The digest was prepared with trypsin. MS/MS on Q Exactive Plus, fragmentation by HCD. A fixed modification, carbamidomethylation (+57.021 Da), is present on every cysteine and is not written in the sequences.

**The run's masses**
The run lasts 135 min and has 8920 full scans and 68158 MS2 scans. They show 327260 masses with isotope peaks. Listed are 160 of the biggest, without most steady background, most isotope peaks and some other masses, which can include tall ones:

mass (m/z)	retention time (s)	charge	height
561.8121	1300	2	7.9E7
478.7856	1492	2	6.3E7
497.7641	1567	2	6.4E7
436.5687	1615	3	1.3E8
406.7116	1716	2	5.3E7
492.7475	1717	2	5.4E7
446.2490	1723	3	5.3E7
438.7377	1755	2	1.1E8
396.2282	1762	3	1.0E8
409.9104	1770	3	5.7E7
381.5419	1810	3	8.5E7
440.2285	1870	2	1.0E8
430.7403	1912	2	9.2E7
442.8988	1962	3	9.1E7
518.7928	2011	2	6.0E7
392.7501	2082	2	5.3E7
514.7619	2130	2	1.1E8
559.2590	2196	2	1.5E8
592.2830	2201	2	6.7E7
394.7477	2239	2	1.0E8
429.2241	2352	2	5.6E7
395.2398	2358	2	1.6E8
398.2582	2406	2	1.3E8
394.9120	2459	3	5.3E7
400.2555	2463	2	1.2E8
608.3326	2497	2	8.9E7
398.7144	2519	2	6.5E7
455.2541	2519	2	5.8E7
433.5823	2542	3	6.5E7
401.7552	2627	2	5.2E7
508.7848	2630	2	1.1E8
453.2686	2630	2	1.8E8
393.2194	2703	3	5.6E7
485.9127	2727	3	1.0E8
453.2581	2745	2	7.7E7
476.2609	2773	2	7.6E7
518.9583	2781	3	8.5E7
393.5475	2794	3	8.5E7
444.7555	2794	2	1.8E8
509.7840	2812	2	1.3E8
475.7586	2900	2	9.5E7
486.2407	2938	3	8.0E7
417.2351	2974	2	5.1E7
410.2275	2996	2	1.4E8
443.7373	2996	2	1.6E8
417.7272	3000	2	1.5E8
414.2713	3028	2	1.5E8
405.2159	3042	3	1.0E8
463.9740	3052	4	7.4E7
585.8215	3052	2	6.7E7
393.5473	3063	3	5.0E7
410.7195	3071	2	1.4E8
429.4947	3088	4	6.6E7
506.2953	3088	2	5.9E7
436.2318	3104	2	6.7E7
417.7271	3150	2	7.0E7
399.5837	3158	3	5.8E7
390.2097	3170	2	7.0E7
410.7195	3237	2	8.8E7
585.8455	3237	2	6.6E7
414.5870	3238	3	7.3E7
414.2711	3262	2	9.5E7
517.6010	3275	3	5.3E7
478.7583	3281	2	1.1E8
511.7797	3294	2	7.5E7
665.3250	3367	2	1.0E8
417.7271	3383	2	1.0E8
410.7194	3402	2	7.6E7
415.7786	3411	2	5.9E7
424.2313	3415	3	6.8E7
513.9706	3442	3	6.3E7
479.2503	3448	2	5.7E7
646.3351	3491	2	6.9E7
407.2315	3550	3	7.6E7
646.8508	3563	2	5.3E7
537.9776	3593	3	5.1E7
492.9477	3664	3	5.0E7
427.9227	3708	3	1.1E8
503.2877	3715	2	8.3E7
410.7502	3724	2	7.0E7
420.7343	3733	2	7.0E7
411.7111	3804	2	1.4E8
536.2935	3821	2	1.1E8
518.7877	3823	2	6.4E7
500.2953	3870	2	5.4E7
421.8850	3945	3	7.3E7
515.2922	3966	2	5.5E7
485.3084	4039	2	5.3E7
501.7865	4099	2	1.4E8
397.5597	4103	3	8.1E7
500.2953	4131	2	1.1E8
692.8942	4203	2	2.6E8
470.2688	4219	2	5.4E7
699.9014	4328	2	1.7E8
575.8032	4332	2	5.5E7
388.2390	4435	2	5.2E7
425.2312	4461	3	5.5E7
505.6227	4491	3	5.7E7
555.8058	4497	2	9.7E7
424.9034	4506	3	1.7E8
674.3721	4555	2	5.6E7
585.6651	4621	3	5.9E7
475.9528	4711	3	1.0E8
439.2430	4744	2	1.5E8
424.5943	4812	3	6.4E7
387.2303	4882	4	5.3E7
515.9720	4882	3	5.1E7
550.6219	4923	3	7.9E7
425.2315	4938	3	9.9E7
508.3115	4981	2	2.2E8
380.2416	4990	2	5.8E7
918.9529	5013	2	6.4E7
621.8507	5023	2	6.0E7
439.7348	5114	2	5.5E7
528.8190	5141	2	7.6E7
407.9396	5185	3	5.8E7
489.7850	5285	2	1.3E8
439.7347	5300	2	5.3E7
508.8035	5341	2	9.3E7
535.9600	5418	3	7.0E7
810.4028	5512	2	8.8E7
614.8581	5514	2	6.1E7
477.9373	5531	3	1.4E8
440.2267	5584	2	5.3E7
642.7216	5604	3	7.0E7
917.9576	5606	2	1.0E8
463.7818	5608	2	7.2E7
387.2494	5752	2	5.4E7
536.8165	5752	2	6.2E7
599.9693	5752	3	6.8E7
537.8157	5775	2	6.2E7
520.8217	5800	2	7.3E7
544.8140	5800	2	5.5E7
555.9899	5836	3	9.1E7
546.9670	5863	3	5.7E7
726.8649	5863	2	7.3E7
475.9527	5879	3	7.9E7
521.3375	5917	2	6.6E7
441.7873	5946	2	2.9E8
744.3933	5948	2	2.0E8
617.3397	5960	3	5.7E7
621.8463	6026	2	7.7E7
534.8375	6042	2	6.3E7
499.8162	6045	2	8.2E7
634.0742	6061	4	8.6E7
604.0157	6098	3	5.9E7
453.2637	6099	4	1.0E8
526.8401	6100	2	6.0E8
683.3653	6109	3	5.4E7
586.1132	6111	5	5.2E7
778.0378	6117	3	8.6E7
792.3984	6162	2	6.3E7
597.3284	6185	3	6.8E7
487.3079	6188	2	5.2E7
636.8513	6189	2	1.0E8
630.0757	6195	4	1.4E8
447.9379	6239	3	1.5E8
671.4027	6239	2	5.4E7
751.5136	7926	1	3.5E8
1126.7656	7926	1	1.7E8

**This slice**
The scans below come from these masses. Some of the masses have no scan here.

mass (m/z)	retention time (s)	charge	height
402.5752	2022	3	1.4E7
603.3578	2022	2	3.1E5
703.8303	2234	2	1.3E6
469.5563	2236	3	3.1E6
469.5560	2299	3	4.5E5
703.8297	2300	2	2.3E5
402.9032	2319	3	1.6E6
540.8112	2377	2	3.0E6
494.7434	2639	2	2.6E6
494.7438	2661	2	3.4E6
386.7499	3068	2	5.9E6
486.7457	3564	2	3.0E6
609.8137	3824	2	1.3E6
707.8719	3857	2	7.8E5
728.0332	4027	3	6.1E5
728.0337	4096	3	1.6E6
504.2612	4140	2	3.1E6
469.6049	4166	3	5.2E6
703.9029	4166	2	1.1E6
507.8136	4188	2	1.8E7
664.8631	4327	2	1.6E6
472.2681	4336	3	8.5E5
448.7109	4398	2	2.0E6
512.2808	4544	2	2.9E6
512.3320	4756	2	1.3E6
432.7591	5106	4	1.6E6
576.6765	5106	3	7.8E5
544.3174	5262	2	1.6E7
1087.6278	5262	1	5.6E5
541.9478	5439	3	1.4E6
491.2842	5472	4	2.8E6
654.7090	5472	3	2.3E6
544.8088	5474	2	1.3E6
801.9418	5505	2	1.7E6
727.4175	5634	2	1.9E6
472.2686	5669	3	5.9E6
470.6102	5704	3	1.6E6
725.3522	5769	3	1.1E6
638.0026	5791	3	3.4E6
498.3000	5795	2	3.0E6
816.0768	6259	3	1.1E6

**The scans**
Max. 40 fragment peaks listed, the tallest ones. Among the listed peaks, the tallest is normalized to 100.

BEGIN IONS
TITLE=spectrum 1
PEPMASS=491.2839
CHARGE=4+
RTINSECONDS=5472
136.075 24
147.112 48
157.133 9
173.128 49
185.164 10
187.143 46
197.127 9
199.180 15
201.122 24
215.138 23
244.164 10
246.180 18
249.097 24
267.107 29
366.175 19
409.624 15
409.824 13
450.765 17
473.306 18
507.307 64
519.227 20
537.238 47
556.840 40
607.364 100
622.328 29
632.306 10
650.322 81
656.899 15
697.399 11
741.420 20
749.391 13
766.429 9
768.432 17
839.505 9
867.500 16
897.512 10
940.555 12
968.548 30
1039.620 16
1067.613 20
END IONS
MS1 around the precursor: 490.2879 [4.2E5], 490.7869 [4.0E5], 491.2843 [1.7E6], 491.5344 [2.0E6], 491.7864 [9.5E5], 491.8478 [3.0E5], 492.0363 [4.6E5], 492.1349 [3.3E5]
Proposed peptide: EHVGGGLVTVLVRGDVGAVK (firm)
Peaks accounted for: 607.364 y12(2+), 650.322 b7, 507.307 y10(2+), 173.128 VT-CO internal, 147.112 y1, 537.238 b6, 556.840 y11(2+), 622.328 a7, 267.107 b2, 201.122 VT internal, 249.097 b2-H2O, 519.227 b6-H2O, 366.175 b3, 246.180 y2, 473.306 y5, 450.765 y9(2+), 656.899 y13(2+), 749.391 b8, 632.306 b7-H2O, 839.505 y18-H2O(2+)

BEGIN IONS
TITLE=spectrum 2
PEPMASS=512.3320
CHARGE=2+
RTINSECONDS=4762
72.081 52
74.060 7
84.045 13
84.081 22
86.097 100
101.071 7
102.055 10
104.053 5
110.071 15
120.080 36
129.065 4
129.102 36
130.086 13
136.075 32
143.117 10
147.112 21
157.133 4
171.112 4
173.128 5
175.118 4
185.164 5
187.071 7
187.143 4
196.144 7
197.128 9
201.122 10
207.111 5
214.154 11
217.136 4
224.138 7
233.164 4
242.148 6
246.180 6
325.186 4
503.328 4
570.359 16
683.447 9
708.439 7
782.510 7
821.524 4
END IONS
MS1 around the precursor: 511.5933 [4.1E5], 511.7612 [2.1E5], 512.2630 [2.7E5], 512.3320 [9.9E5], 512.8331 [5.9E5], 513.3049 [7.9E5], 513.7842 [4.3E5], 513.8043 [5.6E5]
Proposed peptide: QLVIGPAVVK (good)
Peaks accounted for: 86.097 Imm-L/I, 72.081 Imm-V, 129.102 y1-H2O, 84.081 Imm-K-NH3, 147.112 y1, 570.359 y6, 84.045 Imm-Q-NH3, 130.086 y1-NH3, 214.154 a2, 143.117 IG-CO internal, 683.447 y7, 782.510 y8, 101.071 a1, 224.138 b2-H2O, 246.180 y2, 242.148 b2, 503.328 prec-H2O(2+), 325.186 GPAV internal, 171.112 IG internal

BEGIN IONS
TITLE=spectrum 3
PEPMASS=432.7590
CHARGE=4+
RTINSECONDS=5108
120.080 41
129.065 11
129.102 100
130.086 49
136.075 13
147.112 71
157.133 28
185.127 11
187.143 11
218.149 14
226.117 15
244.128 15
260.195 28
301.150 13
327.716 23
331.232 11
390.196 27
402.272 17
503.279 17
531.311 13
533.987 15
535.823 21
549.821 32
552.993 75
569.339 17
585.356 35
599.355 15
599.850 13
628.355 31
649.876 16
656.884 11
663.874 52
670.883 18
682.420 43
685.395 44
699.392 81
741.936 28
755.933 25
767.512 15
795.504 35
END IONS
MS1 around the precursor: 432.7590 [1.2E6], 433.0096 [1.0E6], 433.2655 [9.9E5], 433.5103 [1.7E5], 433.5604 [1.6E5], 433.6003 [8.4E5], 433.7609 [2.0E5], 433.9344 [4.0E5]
Proposed peptide: AGVRISALRSSVEAALK (firm)
Peaks accounted for: 129.102 y1-H2O, 699.392 b14(2+), 552.993 y16(3+), 147.112 y1, 663.874 b13(2+), 130.086 y1-NH3, 549.821 b11(2+), 260.195 y2, 741.936 y14-H2O(2+), 157.133 AL-CO internal, 402.272 y4, 533.987 y15(3+), 599.355 b12(2+), 531.311 y5, 331.232 y3, 129.065 b2, 185.127 AL internal

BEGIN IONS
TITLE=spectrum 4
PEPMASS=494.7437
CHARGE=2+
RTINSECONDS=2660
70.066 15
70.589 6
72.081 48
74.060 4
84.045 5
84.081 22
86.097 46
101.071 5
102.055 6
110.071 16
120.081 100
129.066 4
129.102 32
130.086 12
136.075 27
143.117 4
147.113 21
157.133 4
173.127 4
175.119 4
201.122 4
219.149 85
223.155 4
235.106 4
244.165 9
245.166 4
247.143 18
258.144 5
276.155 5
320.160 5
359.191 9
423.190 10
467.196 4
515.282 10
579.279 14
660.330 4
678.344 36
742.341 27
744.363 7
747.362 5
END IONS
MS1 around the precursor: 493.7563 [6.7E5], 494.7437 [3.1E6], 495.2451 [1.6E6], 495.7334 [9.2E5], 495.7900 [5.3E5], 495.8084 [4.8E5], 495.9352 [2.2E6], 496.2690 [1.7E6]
Proposed peptide: FVYGVM[Oxidation]EK (firm)
Peaks accounted for: 120.081 Imm-F, 219.149 a2, 72.081 Imm-V, 678.344 y6-CH4SO, 129.102 y1-H2O, 136.075 Imm-Y, 742.341 y6, 84.081 Imm-K-NH3, 147.113 y1, 247.143 b2, 579.279 y5, 130.086 y1-NH3, 423.190 y3, 515.282 y5-CH4SO, 359.191 y3-CH4SO, 102.055 Imm-E, 84.045 Imm-E-H2O, 258.144 y2-H2O, 320.160 VYG internal, 276.155 y2, 467.196 YGVM[Oxidation] internal

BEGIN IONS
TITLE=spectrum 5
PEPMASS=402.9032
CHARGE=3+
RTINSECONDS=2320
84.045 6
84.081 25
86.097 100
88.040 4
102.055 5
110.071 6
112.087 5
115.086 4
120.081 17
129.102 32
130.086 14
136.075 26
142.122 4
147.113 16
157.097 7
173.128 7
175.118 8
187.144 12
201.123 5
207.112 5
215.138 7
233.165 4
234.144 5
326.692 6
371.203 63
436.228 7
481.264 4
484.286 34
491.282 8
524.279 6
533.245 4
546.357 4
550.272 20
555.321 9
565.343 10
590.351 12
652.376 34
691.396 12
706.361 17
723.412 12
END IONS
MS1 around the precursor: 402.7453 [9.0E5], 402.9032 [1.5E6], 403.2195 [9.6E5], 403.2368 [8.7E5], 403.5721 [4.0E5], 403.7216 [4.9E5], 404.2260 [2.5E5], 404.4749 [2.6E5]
Proposed peptide: RVN[Deamidated]IASYRVK (firm)
Peaks accounted for: 86.097 Imm-L/I, 371.203 b3, 652.376 y5, 484.286 b4, 129.102 y1-H2O, 136.075 Imm-Y, 84.081 Imm-K-NH3, 120.081 b2-NH3(2+), 147.113 y1, 130.086 y1-NH3, 723.412 y6, 565.343 y4, 555.321 b5, 326.692 y5(2+), 112.087 Imm-R-NH3, 481.264 b8(2+)

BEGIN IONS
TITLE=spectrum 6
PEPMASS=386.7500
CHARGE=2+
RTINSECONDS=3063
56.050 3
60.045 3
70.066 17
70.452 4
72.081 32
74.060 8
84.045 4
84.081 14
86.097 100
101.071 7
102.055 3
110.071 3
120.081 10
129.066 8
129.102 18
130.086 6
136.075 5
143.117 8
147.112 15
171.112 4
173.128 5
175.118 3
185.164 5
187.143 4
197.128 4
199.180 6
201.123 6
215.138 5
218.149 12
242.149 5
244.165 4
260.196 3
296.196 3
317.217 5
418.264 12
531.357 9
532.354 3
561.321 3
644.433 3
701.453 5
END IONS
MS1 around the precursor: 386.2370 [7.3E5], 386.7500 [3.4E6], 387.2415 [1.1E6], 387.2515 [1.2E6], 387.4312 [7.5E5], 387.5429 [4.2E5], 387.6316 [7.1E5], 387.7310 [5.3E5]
Proposed peptide: AGLLTVAK (good)
Peaks accounted for: 86.097 Imm-L/I, 72.081 Imm-V, 129.102 y1-H2O, 147.112 y1, 84.081 Imm-K-NH3, 218.149 y2, 418.264 y4, 129.066 b2, 74.060 Imm-T, 143.117 GL-CO internal, 101.071 a2, 130.086 y1-NH3, 201.123 y2-NH3, 317.217 y3, 242.149 b3, 215.138 LT internal, 701.453 y7, 171.112 GL internal, 197.128 LT-H2O internal, 187.143 LT-CO internal, 644.433 y6

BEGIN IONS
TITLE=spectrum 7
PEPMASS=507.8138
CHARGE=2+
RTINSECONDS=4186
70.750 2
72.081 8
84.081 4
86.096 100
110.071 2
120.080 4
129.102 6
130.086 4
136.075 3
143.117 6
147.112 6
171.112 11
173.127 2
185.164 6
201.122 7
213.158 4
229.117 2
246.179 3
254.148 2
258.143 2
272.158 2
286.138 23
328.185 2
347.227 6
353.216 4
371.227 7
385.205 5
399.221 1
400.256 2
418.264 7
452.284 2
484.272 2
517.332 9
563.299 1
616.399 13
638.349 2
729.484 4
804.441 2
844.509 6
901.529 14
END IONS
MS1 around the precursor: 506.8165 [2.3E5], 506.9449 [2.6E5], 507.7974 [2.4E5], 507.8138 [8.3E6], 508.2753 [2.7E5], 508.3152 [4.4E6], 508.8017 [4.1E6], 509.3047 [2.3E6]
Proposed peptide: IGDIVVATVK (firm)
Peaks accounted for: 86.096 Imm-L/I, 286.138 b3, 901.529 y9, 616.399 y6, 171.112 b2, 517.332 y5, 72.081 Imm-V, 418.264 y4, 201.122 TV internal, 371.227 a4, 347.227 y3, 129.102 y1-H2O, 844.509 y8, 147.112 y1, 143.117 a2, 185.164 IV-CO internal, 385.205 GDIV internal, 84.081 Imm-K-NH3, 729.484 y7, 213.158 IV internal, 130.086 y1-NH3, 246.179 y2, 229.117 DI internal, 254.148 VAT-H2O internal, 328.185 DIV internal, 272.158 VAT internal, 400.256 y4-H2O, 173.127 TV-CO internal, 258.143 a3, 399.221 b4

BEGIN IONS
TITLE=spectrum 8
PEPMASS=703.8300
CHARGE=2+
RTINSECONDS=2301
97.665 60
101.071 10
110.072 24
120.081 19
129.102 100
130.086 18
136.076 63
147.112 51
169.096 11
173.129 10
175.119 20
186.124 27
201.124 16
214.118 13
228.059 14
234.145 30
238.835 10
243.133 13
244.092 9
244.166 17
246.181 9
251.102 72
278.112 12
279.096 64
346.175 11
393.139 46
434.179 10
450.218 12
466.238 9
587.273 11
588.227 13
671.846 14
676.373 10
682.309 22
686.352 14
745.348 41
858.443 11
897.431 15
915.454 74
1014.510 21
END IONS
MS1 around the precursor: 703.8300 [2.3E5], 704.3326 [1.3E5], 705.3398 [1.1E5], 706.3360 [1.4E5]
Proposed peptide: DYNVGITGHTDSK (firm)
Peaks accounted for: 129.102 y1-H2O, 915.454 y9, 251.102 a2, 279.096 b2, 136.076 Imm-Y, 147.112 y1, 393.139 b3, 745.348 y7, 234.145 y2, 186.124 NV-CO internal, 110.072 Imm-H, 1014.510 y10, 130.086 y1-NH3, 897.431 y9-H2O, 214.118 NV internal, 450.218 y4, 278.112 YN internal, 858.443 y8, 587.273 y5

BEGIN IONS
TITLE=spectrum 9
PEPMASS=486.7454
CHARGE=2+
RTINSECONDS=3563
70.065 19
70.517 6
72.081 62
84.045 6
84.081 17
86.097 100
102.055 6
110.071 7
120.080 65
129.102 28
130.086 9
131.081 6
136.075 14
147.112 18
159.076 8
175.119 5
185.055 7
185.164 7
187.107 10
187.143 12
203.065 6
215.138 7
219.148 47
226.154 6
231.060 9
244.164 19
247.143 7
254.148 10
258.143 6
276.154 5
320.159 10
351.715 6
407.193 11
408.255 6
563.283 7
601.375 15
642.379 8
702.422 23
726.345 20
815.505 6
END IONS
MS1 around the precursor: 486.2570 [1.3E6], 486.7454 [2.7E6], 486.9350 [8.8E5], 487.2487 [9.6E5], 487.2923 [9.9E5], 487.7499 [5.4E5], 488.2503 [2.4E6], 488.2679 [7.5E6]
Compared with scan 4, this peptide measures about 16.00 Da lighter. Recurring here: scan 4's b2, y1 and y2. Shifted by that mass: scan 4's y3 to 407.193, y5 to 563.283, y6 to 726.345.
Proposed peptide: FVYGVMEK (firm)
Peaks accounted for: 120.080 Imm-F, 72.081 Imm-V, 219.148 a2, 129.102 y1-H2O, 726.345 y6, 147.112 y1, 84.081 Imm-K-NH3, 136.075 Imm-Y, 407.193 y3, 320.159 VYG internal, 130.086 y1-NH3, 247.143 b2, 563.283 y5, 102.055 Imm-E, 258.143 y2-H2O, 84.045 Imm-E-H2O, 276.154 y2

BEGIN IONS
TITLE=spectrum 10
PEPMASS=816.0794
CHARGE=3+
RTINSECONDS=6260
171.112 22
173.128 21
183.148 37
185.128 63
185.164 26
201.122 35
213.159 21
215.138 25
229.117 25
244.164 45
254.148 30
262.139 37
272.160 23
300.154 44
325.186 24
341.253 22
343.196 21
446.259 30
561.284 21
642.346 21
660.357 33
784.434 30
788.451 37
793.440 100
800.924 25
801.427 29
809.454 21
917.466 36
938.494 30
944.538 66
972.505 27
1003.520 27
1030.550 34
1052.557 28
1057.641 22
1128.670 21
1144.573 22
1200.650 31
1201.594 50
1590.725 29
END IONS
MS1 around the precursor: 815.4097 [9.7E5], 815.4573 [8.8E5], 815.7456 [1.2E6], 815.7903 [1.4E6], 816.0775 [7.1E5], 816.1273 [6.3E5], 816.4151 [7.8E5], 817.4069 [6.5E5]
Proposed peptide: ALSALDAIVTCQGGDYTLDVHPK picked at isotope +2 (good)
Peaks accounted for: 185.128 b2, 1201.594 y11, 244.164 y2, 300.154 ALD internal, 254.148 b3-H2O, 1590.725 y14, 972.505 y8, 325.186 b4-H2O, 272.160 b3, 1144.573 y10, 343.196 b4, 642.346 b7, 809.454 y7

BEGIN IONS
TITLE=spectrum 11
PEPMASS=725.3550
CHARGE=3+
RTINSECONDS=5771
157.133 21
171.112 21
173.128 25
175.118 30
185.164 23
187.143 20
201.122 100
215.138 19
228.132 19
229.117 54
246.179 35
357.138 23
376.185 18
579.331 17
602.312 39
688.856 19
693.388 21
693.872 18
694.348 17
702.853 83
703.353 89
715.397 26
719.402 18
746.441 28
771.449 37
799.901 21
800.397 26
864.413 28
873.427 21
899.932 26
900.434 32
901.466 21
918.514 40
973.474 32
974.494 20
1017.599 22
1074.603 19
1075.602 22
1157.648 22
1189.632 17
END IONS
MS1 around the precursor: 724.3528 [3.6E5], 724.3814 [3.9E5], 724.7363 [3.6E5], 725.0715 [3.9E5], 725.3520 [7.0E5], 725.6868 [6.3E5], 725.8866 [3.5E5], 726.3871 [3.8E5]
Proposed peptide: DLFAEFEGRHAADLPSGDVK (good)
Peaks accounted for: 201.122 a2, 229.117 b2, 602.312 y6, 246.179 y2, 973.474 y18(2+), 900.434 y17(2+) iso1, 864.413 y16(2+), 899.932 y17(2+), 715.397 y7, 800.397 y15(2+) iso1, 357.138 PSGD internal, 901.466 y9, 799.901 y15(2+), 376.185 b3

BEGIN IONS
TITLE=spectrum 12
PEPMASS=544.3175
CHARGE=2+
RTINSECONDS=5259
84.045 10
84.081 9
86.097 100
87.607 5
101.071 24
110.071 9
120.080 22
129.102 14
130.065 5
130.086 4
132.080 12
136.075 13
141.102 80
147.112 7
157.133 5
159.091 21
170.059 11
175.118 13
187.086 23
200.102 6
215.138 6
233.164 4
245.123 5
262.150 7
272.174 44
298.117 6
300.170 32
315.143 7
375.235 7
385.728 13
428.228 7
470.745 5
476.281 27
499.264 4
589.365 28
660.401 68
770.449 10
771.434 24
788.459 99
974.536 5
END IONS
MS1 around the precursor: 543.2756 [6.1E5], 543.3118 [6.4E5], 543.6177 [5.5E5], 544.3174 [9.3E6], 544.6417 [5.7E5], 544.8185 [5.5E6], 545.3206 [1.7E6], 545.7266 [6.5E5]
Proposed peptide: LWQAITLSR (firm)
Peaks accounted for: 86.097 Imm-L/I, 788.459 y7, 660.401 y6, 272.174 a2, 300.170 b2, 589.365 y5, 476.281 y4, 771.434 y7-NH3, 101.071 Imm-Q, 159.091 Imm-W, 385.728 y7-H2O(2+), 175.118 y1, 84.045 Imm-Q-NH3, 770.449 y7-H2O, 428.228 b3, 315.143 WQ internal, 375.235 y3, 262.150 y2, 200.102 QA internal, 215.138 IT internal, 974.536 y8, 245.123 y2-NH3, 499.264 b4

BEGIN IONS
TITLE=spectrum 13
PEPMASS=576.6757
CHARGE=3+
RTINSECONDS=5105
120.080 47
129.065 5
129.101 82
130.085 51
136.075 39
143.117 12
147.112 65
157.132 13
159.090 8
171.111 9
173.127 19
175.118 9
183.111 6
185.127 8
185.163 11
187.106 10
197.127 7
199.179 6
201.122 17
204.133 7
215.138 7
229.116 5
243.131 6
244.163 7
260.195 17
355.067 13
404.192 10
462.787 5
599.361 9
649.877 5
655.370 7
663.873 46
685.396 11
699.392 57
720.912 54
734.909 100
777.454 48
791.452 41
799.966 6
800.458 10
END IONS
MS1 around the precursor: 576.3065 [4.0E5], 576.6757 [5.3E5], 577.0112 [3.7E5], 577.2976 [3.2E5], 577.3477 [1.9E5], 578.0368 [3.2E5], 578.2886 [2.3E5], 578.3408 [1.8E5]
Same neutral mass as scan 3, in a different charge state and at about the same time. Recurring here: that scan's b2, b13(2+), b14(2+), y1 and y2.
Proposed peptide: AGVRISALRSSVEAALK (good)
Peaks accounted for: 734.909 b15(2+), 129.101 y1-H2O, 147.112 y1, 699.392 b14(2+), 130.085 y1-NH3, 663.873 b13(2+), 791.452 b16(2+), 173.127 IS-CO internal, 201.122 IS internal, 260.195 y2, 157.132 AL-CO internal, 187.106 SV internal, 185.127 AL internal, 183.111 IS-H2O internal, 229.116 VE internal, 129.065 b2, 462.787 b9(2+)

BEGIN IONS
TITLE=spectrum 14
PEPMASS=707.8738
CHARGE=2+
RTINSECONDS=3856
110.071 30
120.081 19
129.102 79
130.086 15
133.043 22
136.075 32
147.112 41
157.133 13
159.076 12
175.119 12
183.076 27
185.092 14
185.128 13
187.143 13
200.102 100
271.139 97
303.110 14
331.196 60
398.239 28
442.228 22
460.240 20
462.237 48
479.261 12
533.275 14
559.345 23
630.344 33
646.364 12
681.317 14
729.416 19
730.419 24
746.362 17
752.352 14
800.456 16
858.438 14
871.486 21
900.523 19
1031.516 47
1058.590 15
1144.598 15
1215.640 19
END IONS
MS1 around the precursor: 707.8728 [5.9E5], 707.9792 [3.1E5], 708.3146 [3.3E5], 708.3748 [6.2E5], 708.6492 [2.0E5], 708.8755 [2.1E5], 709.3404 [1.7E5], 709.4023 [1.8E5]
Proposed peptide: AQAICAAVGIEPSK (firm)
Peaks accounted for: 200.102 b2, 271.139 b3, 129.102 y1-H2O, 331.196 y3, 1031.516 y10, 147.112 y1, 630.344 y6, 183.076 b2-NH3, 133.043 Imm-C(cam), 442.228 y4-H2O, 871.486 y9, 460.240 y4, 1215.640 y12, 729.416 y7, 800.456 y8, 1144.598 y11, 130.086 y1-NH3, 303.110 CAA internal, 185.092 PS internal, 157.133 AI-CO internal, 185.128 AI internal

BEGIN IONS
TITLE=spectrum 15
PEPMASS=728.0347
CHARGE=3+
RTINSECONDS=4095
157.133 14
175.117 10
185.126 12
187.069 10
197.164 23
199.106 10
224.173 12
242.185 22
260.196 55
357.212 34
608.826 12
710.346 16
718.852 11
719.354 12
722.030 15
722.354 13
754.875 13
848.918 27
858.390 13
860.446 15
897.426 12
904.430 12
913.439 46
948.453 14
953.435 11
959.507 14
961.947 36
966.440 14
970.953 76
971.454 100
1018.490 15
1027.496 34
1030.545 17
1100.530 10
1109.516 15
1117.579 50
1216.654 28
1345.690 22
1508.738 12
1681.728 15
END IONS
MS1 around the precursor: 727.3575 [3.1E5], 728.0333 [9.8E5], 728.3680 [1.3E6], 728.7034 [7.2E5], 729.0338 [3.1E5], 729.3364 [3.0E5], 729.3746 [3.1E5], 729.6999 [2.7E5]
Proposed peptide: KLN[Deamidated]ESTYEVSAVREGEELK (firm)
Peaks accounted for: 971.454 y17(2+) iso1, 970.953 y17(2+), 260.196 y2, 1117.579 y10, 913.439 y16(2+), 961.947 b17(2+), 357.212 b3, 1027.496 y18(2+), 1216.654 y11, 848.918 y15(2+), 242.185 b2, 1345.690 y12, 1030.545 y9, 860.446 y7, 722.030 prec-H2O(3+), 1018.490 b18(2+), 966.440 b8, 959.507 y8, 722.354 prec-NH3(3+), 754.875 y13(2+), 904.430 y16-H2O(2+), 897.426 b16(2+), 1508.738 y13, 608.826 y11(2+), 224.173 b2-H2O, 953.435 b17-NH3(2+), 187.069 EG internal

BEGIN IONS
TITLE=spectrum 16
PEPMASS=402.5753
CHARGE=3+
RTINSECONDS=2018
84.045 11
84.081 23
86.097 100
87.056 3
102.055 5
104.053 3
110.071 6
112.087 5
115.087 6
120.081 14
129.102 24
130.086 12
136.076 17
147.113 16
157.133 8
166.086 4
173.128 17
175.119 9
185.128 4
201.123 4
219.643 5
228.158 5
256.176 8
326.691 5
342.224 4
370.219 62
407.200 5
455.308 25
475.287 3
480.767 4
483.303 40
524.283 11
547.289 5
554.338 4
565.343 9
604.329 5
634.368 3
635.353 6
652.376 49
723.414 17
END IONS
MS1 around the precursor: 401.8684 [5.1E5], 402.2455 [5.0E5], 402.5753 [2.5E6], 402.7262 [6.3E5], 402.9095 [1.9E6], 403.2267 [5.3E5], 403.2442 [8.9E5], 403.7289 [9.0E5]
Compared with scan 5, this peptide measures about 0.98 Da lighter. Recurring here: scan 5's y1, y4, y5, y5(2+) and y6. Moved by the same mass, divided by the ion's charge: that scan's b3 to 370.219, b4 to 483.303, b5 to 554.338, b8(2+) to 480.767.
Proposed peptide: RVNIASYRVK (firm)
Peaks accounted for: 86.097 Imm-L/I, 370.219 b3, 652.376 y5, 483.303 b4, 455.308 a4, 129.102 y1-H2O, 84.081 Imm-K-NH3, 723.414 y6, 136.076 Imm-Y, 147.113 y1, 120.081 b2-NH3(2+), 130.086 y1-NH3, 565.343 y4, 256.176 b2, 157.133 IA-CO internal, 635.353 y5-NH3, 326.691 y5(2+), 112.087 Imm-R-NH3, 407.200 SYR internal, 185.128 IA internal, 554.338 b5, 342.224 a3, 480.767 b8(2+), 87.056 Imm-N, 634.368 y5-H2O

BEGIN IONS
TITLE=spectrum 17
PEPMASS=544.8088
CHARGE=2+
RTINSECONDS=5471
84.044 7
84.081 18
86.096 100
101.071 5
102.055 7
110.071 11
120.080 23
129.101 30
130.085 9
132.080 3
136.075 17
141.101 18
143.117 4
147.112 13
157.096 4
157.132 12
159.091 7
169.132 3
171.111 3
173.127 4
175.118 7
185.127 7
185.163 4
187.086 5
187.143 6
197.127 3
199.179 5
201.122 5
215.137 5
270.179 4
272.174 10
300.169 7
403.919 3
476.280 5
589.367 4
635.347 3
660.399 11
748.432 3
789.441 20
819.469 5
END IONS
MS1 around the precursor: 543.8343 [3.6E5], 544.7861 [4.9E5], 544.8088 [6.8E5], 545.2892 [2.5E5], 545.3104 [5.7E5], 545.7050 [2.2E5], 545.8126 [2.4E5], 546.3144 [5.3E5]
Against scan 12, the neutral mass is about 0.98 Da heavier. The peaks in common include that scan's b2, y1, y4, y5 and y6. Shifted by that mass: that scan's y7 to 789.441.
Proposed peptide: LWQ[Deamidated]AITLSR (firm)
Peaks accounted for: 86.096 Imm-L/I, 789.441 y7, 157.132 AI-CO internal, 660.399 y6, 272.174 a2, 159.091 Imm-W, 300.169 b2, 175.118 y1, 185.127 AI internal, 187.143 IT-CO internal, 215.137 IT internal, 201.122 LS internal, 476.280 y4, 589.367 y5, 173.127 LS-CO internal, 197.127 IT-H2O internal

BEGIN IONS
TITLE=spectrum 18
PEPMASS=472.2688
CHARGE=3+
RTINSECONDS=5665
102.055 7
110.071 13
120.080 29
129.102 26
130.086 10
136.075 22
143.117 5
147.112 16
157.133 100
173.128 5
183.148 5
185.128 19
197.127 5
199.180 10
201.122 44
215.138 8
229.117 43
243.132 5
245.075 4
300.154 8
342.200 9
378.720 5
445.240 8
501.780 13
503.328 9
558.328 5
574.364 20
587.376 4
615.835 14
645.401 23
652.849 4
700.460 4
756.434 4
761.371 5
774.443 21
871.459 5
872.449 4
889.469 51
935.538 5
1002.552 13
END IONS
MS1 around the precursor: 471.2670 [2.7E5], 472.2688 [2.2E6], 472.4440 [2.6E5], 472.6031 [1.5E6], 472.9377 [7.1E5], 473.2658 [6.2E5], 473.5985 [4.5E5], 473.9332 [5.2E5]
Proposed peptide: AIDLIDEAASRIK (firm)
Peaks accounted for: 157.133 a2, 889.469 y8, 201.122 ID-CO internal, 229.117 ID internal, 129.102 y1-H2O, 645.401 y6, 774.443 y7, 574.364 y5, 185.128 b2, 147.112 y1, 615.835 y11(2+), 501.780 y9(2+), 1002.552 y9, 130.086 y1-NH3, 342.200 IDL internal, 503.328 y4, 445.240 y8(2+), 300.154 b3, 102.055 Imm-E, 378.720 y7-H2O(2+), 871.459 y8-H2O, 872.449 y8-NH3, 756.434 y7-H2O, 245.075 DE internal

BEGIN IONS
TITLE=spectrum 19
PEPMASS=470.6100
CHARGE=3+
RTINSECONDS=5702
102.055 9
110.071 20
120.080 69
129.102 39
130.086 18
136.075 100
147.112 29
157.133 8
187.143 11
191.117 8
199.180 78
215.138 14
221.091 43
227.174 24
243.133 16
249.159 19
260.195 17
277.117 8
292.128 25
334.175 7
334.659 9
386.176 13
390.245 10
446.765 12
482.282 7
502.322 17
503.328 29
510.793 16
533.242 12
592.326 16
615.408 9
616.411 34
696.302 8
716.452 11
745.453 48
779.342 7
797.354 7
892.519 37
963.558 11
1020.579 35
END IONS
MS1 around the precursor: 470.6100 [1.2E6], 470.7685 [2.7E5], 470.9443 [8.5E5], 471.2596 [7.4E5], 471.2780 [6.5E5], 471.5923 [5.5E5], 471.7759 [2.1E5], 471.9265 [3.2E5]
Proposed peptide: ILYGAFEIIRSK (firm)
Peaks accounted for: 136.075 Imm-Y, 199.180 a2, 120.080 Imm-F, 745.453 y6, 221.091 YG internal, 129.102 y1-H2O, 892.519 y7, 1020.579 b9, 616.411 y5, 147.112 y1, 503.328 y4, 292.128 YGA internal, 227.174 b2, 130.086 y1-NH3, 243.133 EI internal, 592.326 y10(2+), 510.793 y9(2+), 215.138 EI-CO internal, 446.765 y7(2+), 963.558 y8, 102.055 Imm-E, 277.117 FE internal, 482.282 y8(2+), 334.175 LYG internal

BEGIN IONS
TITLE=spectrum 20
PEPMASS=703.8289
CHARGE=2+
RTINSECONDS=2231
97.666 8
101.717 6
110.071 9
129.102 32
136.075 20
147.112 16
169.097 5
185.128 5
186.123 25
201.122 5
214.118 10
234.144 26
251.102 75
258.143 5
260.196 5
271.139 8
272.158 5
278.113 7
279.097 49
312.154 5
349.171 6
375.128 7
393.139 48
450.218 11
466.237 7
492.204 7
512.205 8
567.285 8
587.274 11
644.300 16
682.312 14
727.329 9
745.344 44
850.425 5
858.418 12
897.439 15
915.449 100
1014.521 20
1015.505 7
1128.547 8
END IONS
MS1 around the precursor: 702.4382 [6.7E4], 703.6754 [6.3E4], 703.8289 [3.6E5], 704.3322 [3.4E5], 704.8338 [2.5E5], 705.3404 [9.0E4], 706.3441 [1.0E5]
The same precursor as scan 8. Recurring here: that scan's b3, y1, y2, y4, y5, y7, y9 and y10.
Proposed peptide: DYNVGITGHTDSK (firm)
Peaks accounted for: 915.449 y9, 251.102 a2, 279.097 b2, 393.139 b3, 745.344 y7, 129.102 y1-H2O, 234.144 y2, 186.123 NV-CO internal, 136.075 Imm-Y, 1014.521 y10, 147.112 y1, 644.300 y6, 897.439 y9-H2O, 587.274 y5, 450.218 y4, 214.118 NV internal, 727.329 y7-H2O, 110.071 Imm-H, 271.139 NVG internal, 375.128 b3-H2O, 278.113 YN internal, 492.204 b4, 349.171 y3, 272.158 GIT internal

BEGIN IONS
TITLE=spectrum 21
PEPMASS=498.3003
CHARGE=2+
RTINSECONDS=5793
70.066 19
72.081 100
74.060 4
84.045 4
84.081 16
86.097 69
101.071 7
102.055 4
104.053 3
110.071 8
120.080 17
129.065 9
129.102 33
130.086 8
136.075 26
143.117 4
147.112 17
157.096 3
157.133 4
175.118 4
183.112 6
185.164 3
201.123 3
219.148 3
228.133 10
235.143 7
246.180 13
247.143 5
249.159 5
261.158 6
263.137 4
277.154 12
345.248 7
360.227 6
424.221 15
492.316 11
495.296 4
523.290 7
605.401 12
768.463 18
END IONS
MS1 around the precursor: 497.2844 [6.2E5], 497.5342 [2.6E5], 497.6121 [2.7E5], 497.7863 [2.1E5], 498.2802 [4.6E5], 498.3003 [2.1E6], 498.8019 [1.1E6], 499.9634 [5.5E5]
Proposed peptide: AGVYLFVVK (firm)
Peaks accounted for: 72.081 Imm-V, 86.097 Imm-L/I, 129.102 y1-H2O, 136.075 Imm-Y, 768.463 y6, 147.112 y1, 120.080 Imm-F, 84.081 Imm-K-NH3, 424.221 YLF internal, 246.180 y2, 605.401 y5, 277.154 YL internal, 492.316 y4, 228.133 b3, 129.065 b2, 130.086 y1-NH3, 235.143 VY-CO internal, 101.071 a2, 345.248 y3, 523.290 VYLF internal, 360.227 LFV internal, 261.158 LF internal, 247.143 FV internal, 249.159 YL-CO internal, 263.137 VY internal, 157.096 GV internal, 219.148 FV-CO internal

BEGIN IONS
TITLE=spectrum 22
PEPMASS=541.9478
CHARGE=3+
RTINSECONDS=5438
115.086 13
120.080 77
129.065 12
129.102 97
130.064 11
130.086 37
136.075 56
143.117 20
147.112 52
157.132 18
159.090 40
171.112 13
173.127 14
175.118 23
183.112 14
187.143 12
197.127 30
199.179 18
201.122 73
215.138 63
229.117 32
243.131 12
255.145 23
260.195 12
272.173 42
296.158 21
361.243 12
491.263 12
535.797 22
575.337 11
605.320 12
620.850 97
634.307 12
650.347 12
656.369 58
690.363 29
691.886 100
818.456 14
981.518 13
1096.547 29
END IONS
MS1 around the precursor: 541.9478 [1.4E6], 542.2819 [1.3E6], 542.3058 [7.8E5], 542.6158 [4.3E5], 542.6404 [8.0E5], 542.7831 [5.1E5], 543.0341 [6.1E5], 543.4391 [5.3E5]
Proposed peptide: VEWIDYKDVDTLK (firm)
Peaks accounted for: 129.102 y1-H2O, 201.122 a2, 136.075 Imm-Y, 147.112 y1, 159.090 Imm-W, 130.086 y1-NH3, 229.117 b2, 690.363 y6, 1096.547 y9, 818.456 y7, 981.518 y8, 605.320 y10(2+), 260.195 y2, 491.263 y8(2+), 361.243 y3, 575.337 y5

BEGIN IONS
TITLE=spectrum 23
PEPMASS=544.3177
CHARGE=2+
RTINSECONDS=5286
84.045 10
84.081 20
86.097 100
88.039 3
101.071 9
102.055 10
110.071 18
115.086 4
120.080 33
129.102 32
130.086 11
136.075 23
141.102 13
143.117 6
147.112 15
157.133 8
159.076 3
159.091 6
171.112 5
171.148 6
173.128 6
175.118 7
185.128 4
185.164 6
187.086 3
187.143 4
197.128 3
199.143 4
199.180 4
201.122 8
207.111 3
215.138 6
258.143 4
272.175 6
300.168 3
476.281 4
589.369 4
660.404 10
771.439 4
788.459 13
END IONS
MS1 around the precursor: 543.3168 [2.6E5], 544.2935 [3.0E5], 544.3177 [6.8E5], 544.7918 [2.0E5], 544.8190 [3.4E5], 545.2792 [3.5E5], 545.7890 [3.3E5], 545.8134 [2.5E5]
The same precursor as scan 12 and at about the same time. Recurring here: scan 12's b2, y1, y4, y5, y6 and y7.
Proposed peptide: LWQAITLSR (firm)
Peaks accounted for: 86.097 Imm-L/I, 788.459 y7, 660.404 y6, 84.045 Imm-Q-NH3, 101.071 Imm-Q, 175.118 y1, 272.175 a2, 159.091 Imm-W, 476.281 y4, 771.439 y7-NH3, 589.369 y5, 300.168 b2

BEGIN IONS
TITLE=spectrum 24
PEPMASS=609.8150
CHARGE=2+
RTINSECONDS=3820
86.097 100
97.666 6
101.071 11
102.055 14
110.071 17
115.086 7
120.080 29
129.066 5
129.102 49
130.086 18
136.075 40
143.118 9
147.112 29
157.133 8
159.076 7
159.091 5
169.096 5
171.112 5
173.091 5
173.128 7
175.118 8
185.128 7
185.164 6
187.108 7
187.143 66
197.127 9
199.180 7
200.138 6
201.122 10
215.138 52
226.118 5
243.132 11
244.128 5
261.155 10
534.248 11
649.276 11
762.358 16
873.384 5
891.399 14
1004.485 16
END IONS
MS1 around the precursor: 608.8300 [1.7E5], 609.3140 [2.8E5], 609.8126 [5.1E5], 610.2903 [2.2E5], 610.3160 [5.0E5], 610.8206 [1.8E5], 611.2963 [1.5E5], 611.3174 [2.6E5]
Proposed peptide: TLIELDGTDNK (firm)
Peaks accounted for: 86.097 Imm-L/I, 187.143 a2, 215.138 b2, 129.102 y1-H2O, 147.112 y1, 130.086 y1-NH3, 762.358 y7, 1004.485 y9, 102.055 Imm-E, 891.399 y8, 534.248 y5, 649.276 y6, 243.132 IE internal, 261.155 y2, 197.127 b2-H2O, 159.076 GT internal, 873.384 y8-H2O, 244.128 y2-NH3

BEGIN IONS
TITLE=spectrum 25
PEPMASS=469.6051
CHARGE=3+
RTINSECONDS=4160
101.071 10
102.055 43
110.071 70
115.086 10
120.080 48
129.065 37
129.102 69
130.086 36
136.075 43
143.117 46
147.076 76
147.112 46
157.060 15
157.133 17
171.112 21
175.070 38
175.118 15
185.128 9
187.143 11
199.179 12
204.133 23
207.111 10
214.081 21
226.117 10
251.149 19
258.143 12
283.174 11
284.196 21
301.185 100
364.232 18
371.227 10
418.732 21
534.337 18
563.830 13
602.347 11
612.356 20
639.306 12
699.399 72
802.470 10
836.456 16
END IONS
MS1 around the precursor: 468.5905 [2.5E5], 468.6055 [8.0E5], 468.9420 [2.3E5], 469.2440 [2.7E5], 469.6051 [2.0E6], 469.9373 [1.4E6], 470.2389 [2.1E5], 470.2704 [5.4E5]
Proposed peptide: SSGILLHPTSLPGK (firm)
Peaks accounted for: 301.185 y3, 147.076 a2, 699.399 y7, 110.071 Imm-H, 129.102 y1-H2O, 143.117 GI-CO internal, 147.112 y1, 175.070 b2, 130.086 y1-NH3, 204.133 y2, 418.732 y8(2+), 284.196 GIL internal, 214.081 b3-H2O, 171.112 GI internal, 251.149 LH internal, 364.232 LLH internal, 836.456 y8, 157.060 b2-H2O, 258.143 SGI internal, 283.174 y3-H2O, 602.347 y6, 371.227 SGIL internal

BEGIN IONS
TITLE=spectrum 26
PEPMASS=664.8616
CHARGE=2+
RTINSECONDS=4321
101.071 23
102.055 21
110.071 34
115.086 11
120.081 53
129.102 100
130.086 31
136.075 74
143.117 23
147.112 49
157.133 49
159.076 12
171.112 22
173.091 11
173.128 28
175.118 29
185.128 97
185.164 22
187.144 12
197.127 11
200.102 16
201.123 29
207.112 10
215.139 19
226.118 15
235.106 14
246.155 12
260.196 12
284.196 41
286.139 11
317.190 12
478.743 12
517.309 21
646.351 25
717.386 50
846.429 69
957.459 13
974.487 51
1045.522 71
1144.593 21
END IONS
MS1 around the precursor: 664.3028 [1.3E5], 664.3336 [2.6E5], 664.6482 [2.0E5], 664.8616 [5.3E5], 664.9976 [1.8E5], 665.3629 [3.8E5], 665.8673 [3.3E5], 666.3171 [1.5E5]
Proposed peptide: ALVAQEAESLAAR (firm)
Peaks accounted for: 185.128 b2, 1045.522 y10, 846.429 y8, 974.487 y9, 717.386 y7, 157.133 a2, 284.196 b3, 201.123 SL internal, 175.118 y1, 173.128 SL-CO internal, 646.351 y6, 101.071 Imm-Q, 143.117 VA-CO internal, 171.112 VA internal, 102.055 Imm-E, 1144.593 y11, 517.309 y5, 200.102 AQ internal, 957.459 y9-NH3, 478.743 y9-H2O(2+), 317.190 y3, 246.155 y2

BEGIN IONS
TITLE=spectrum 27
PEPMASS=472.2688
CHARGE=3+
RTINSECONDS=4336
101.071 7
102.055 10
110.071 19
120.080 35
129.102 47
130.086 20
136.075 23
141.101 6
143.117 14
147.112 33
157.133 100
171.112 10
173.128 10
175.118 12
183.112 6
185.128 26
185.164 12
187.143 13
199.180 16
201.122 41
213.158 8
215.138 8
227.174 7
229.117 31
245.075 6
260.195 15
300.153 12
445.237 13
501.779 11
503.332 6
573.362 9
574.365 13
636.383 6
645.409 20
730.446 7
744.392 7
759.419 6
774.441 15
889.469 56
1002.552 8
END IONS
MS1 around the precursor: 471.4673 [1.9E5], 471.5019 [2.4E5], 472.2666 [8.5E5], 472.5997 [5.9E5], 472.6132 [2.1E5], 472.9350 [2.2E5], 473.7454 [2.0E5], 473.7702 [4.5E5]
Same precursor as scan 18, but 22 min earlier. The peaks in common include scan 18's y1, y4, y5, y7, y8, y8(2+), y9 and y9(2+).
Proposed peptide: AIDLIDEAASRIK (firm)
Peaks accounted for: 157.133 a2, 889.469 y8, 129.102 y1-H2O, 201.122 ID-CO internal, 147.112 y1, 229.117 ID internal, 185.128 b2, 130.086 y1-NH3, 199.180 LI-CO internal, 260.195 y2, 774.441 y7, 445.237 y8(2+), 574.365 y5, 300.153 b3, 501.779 y9(2+), 102.055 Imm-E, 1002.552 y9, 227.174 LI internal, 503.332 y4, 245.075 DE internal

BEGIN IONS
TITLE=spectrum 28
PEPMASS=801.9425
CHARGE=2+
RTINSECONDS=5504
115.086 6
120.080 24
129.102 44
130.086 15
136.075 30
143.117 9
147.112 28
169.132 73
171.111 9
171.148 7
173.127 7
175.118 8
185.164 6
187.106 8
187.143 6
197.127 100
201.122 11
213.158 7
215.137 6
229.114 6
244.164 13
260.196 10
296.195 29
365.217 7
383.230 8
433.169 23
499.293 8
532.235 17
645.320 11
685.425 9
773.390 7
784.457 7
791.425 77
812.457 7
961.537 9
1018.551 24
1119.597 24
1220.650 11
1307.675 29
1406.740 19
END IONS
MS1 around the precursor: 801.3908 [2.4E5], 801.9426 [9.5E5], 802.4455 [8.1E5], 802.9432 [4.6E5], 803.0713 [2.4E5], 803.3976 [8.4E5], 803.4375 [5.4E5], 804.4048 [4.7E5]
Proposed peptide: PVVSTTGGLPGYDVIK (firm)
Peaks accounted for: 197.127 b2, 791.425 y7, 169.132 a2, 129.102 y1-H2O, 136.075 Imm-Y, 296.195 b3, 1307.675 y13, 147.112 y1, 1018.551 y10, 1119.597 y11, 433.169 PGYD internal, 1406.740 y14, 532.235 PGYDV internal, 130.086 y1-NH3, 645.320 PGYDVI internal, 1220.650 y12, 260.196 y2, 143.117 GL-CO internal, 961.537 y9, 171.111 GL internal, 187.106 VS internal, 383.230 b4, 213.158 VI internal, 365.217 b4-H2O, 185.164 VI-CO internal

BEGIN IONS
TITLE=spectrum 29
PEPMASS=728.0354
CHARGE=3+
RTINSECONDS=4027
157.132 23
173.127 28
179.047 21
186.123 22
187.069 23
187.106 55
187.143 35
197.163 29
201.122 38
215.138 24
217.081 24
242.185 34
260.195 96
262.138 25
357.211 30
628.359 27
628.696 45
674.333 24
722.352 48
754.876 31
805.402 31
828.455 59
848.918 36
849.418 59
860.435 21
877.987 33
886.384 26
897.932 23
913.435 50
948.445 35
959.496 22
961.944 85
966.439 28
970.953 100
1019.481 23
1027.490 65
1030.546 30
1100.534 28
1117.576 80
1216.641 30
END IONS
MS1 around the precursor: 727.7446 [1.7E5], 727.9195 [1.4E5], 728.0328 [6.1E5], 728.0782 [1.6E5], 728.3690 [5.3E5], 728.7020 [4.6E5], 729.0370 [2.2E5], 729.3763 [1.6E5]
The same precursor as scan 15. Recurring here: that scan's y9, y10, y11, y13(2+), y15(2+), y16(2+), y17(2+) and y18(2+).
Proposed peptide: KLN[Deamidated]ESTYEVSAVREGEELK (firm)
Peaks accounted for: 970.953 y17(2+), 260.195 y2, 961.944 b17(2+), 1117.576 y10, 1027.490 y18(2+), 849.418 y15(2+) iso1, 187.106 VS internal, 913.435 y16(2+), 722.352 prec-NH3(3+), 848.918 y15(2+), 242.185 b2, 754.876 y13(2+), 805.402 y14(2+), 357.211 b3, 1216.641 y11, 1030.546 y9, 966.439 b8, 674.333 b6, 217.081 ES internal, 187.069 EG internal, 959.496 y8, 860.435 y7

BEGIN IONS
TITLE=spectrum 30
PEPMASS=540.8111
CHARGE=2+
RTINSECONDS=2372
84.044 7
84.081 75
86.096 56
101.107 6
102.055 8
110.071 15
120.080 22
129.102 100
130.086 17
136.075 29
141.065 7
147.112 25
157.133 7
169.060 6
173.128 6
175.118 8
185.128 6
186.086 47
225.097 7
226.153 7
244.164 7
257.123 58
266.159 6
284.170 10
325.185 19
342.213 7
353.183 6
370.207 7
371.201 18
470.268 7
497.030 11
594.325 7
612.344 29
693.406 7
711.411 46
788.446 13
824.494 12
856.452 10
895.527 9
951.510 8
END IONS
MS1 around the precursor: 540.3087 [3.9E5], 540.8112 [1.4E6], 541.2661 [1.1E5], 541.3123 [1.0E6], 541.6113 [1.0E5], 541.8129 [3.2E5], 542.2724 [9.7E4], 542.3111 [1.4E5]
Proposed peptide: ANAIVAAVSHK (firm)
Peaks accounted for: 129.102 y1-H2O, 84.081 Imm-K-NH3, 257.123 b3, 86.096 Imm-L/I, 186.086 b2, 711.411 y7, 612.344 y6, 147.112 y1, 371.201 y3, 130.086 y1-NH3, 110.071 Imm-H, 824.494 y8, 284.170 y2, 895.527 y9, 157.133 AI-CO internal, 225.097 SH internal, 470.268 y4, 693.406 y7-H2O, 594.325 b7-NH3, 370.207 b4, 342.213 a4, 266.159 y2-H2O, 185.128 AI internal, 101.107 Imm-K, 169.060 b2-NH3, 353.183 b4-NH3

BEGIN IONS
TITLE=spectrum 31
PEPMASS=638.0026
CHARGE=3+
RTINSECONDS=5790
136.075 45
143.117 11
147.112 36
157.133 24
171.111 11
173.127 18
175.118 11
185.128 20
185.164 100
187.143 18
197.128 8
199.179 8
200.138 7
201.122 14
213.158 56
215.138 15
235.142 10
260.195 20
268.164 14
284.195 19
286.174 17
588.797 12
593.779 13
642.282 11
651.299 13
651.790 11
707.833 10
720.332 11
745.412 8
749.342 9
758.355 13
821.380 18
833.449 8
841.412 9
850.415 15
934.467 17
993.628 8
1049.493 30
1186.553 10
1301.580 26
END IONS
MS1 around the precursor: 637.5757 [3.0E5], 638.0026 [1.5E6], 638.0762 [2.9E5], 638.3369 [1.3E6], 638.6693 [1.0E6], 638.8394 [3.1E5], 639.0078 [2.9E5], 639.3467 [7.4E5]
Proposed peptide: LVALTLN[Deamidated]HDLTSEDELK (firm)
Peaks accounted for: 185.164 a2, 213.158 b2, 147.112 y1, 1049.493 y9, 1301.580 y11, 157.133 AL-CO internal, 185.128 AL internal, 260.195 y2, 284.195 b3, 187.143 LT-CO internal, 821.380 y7, 286.174 ALT internal, 934.467 y8, 850.415 y15(2+), 215.138 LT internal, 268.164 ALT-H2O internal, 758.355 y13(2+), 651.299 y11(2+), 593.779 y10(2+), 143.117 VA-CO internal, 171.111 VA internal, 720.332 y6, 642.282 y11-H2O(2+), 707.833 y12(2+), 1186.553 y10, 841.412 y15-H2O(2+), 197.128 LT-H2O internal

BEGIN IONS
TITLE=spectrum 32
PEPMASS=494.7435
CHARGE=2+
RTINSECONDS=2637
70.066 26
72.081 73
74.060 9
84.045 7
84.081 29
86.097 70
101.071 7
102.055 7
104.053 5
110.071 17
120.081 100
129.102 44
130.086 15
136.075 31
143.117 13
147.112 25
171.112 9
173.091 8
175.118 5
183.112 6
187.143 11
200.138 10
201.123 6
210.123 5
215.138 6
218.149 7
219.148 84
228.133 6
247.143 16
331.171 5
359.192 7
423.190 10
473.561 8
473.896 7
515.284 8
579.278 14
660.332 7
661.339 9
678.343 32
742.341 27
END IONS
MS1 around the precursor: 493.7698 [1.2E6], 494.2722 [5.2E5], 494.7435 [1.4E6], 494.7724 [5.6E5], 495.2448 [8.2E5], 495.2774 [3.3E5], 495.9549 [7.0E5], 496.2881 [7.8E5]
Same precursor as scan 4 and at about the same time. Shared peaks include that scan's b2, y1, y3, y5 and y6.
Proposed peptide: FVYGVM[Oxidation]EK (firm)
Peaks accounted for: 120.081 Imm-F, 219.148 a2, 72.081 Imm-V, 129.102 y1-H2O, 678.343 y6-CH4SO, 136.075 Imm-Y, 84.081 Imm-K-NH3, 742.341 y6, 147.112 y1, 247.143 b2, 130.086 y1-NH3, 579.278 y5, 423.190 y3, 515.284 y5-CH4SO, 102.055 Imm-E, 84.045 Imm-E-H2O, 359.192 y3-CH4SO, 104.053 Imm-M

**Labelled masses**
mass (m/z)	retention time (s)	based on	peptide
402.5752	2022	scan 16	RVNIASYRVK
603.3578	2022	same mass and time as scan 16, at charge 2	RVNIASYRVK
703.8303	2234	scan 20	DYNVGITGHTDSK
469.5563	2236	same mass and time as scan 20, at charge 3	DYNVGITGHTDSK
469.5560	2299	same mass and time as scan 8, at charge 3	DYNVGITGHTDSK
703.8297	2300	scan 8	DYNVGITGHTDSK
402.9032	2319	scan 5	RVN[Deamidated]IASYRVK
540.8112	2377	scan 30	ANAIVAAVSHK
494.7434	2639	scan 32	FVYGVM[Oxidation]EK
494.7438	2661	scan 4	FVYGVM[Oxidation]EK
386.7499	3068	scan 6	AGLLTVAK
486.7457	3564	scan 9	FVYGVMEK
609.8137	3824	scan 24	TLIELDGTDNK
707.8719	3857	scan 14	AQAICAAVGIEPSK
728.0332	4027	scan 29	KLN[Deamidated]ESTYEVSAVREGEELK
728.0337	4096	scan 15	KLN[Deamidated]ESTYEVSAVREGEELK
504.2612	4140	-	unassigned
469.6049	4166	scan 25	SSGILLHPTSLPGK
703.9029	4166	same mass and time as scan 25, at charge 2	SSGILLHPTSLPGK
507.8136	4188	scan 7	IGDIVVATVK
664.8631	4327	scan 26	ALVAQEAESLAAR
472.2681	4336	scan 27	AIDLIDEAASRIK
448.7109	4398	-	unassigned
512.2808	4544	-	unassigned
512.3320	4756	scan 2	QLVIGPAVVK
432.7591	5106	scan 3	AGVRISALRSSVEAALK
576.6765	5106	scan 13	AGVRISALRSSVEAALK
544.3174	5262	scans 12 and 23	LWQAITLSR
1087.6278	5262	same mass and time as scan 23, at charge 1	LWQAITLSR
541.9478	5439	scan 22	VEWIDYKDVDTLK
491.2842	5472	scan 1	EHVGGGLVTVLVRGDVGAVK
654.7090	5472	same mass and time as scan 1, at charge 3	EHVGGGLVTVLVRGDVGAVK
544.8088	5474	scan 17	LWQ[Deamidated]AITLSR
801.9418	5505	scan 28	PVVSTTGGLPGYDVIK
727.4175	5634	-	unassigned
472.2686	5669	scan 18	AIDLIDEAASRIK
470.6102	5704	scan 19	ILYGAFEIIRSK
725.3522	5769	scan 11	DLFAEFEGRHAADLPSGDVK
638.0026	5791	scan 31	LVALTLN[Deamidated]HDLTSEDELK
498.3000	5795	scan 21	AGVYLFVVK
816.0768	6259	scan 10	ALSALDAIVTCQGGDYTLDVHPK picked at isotope +2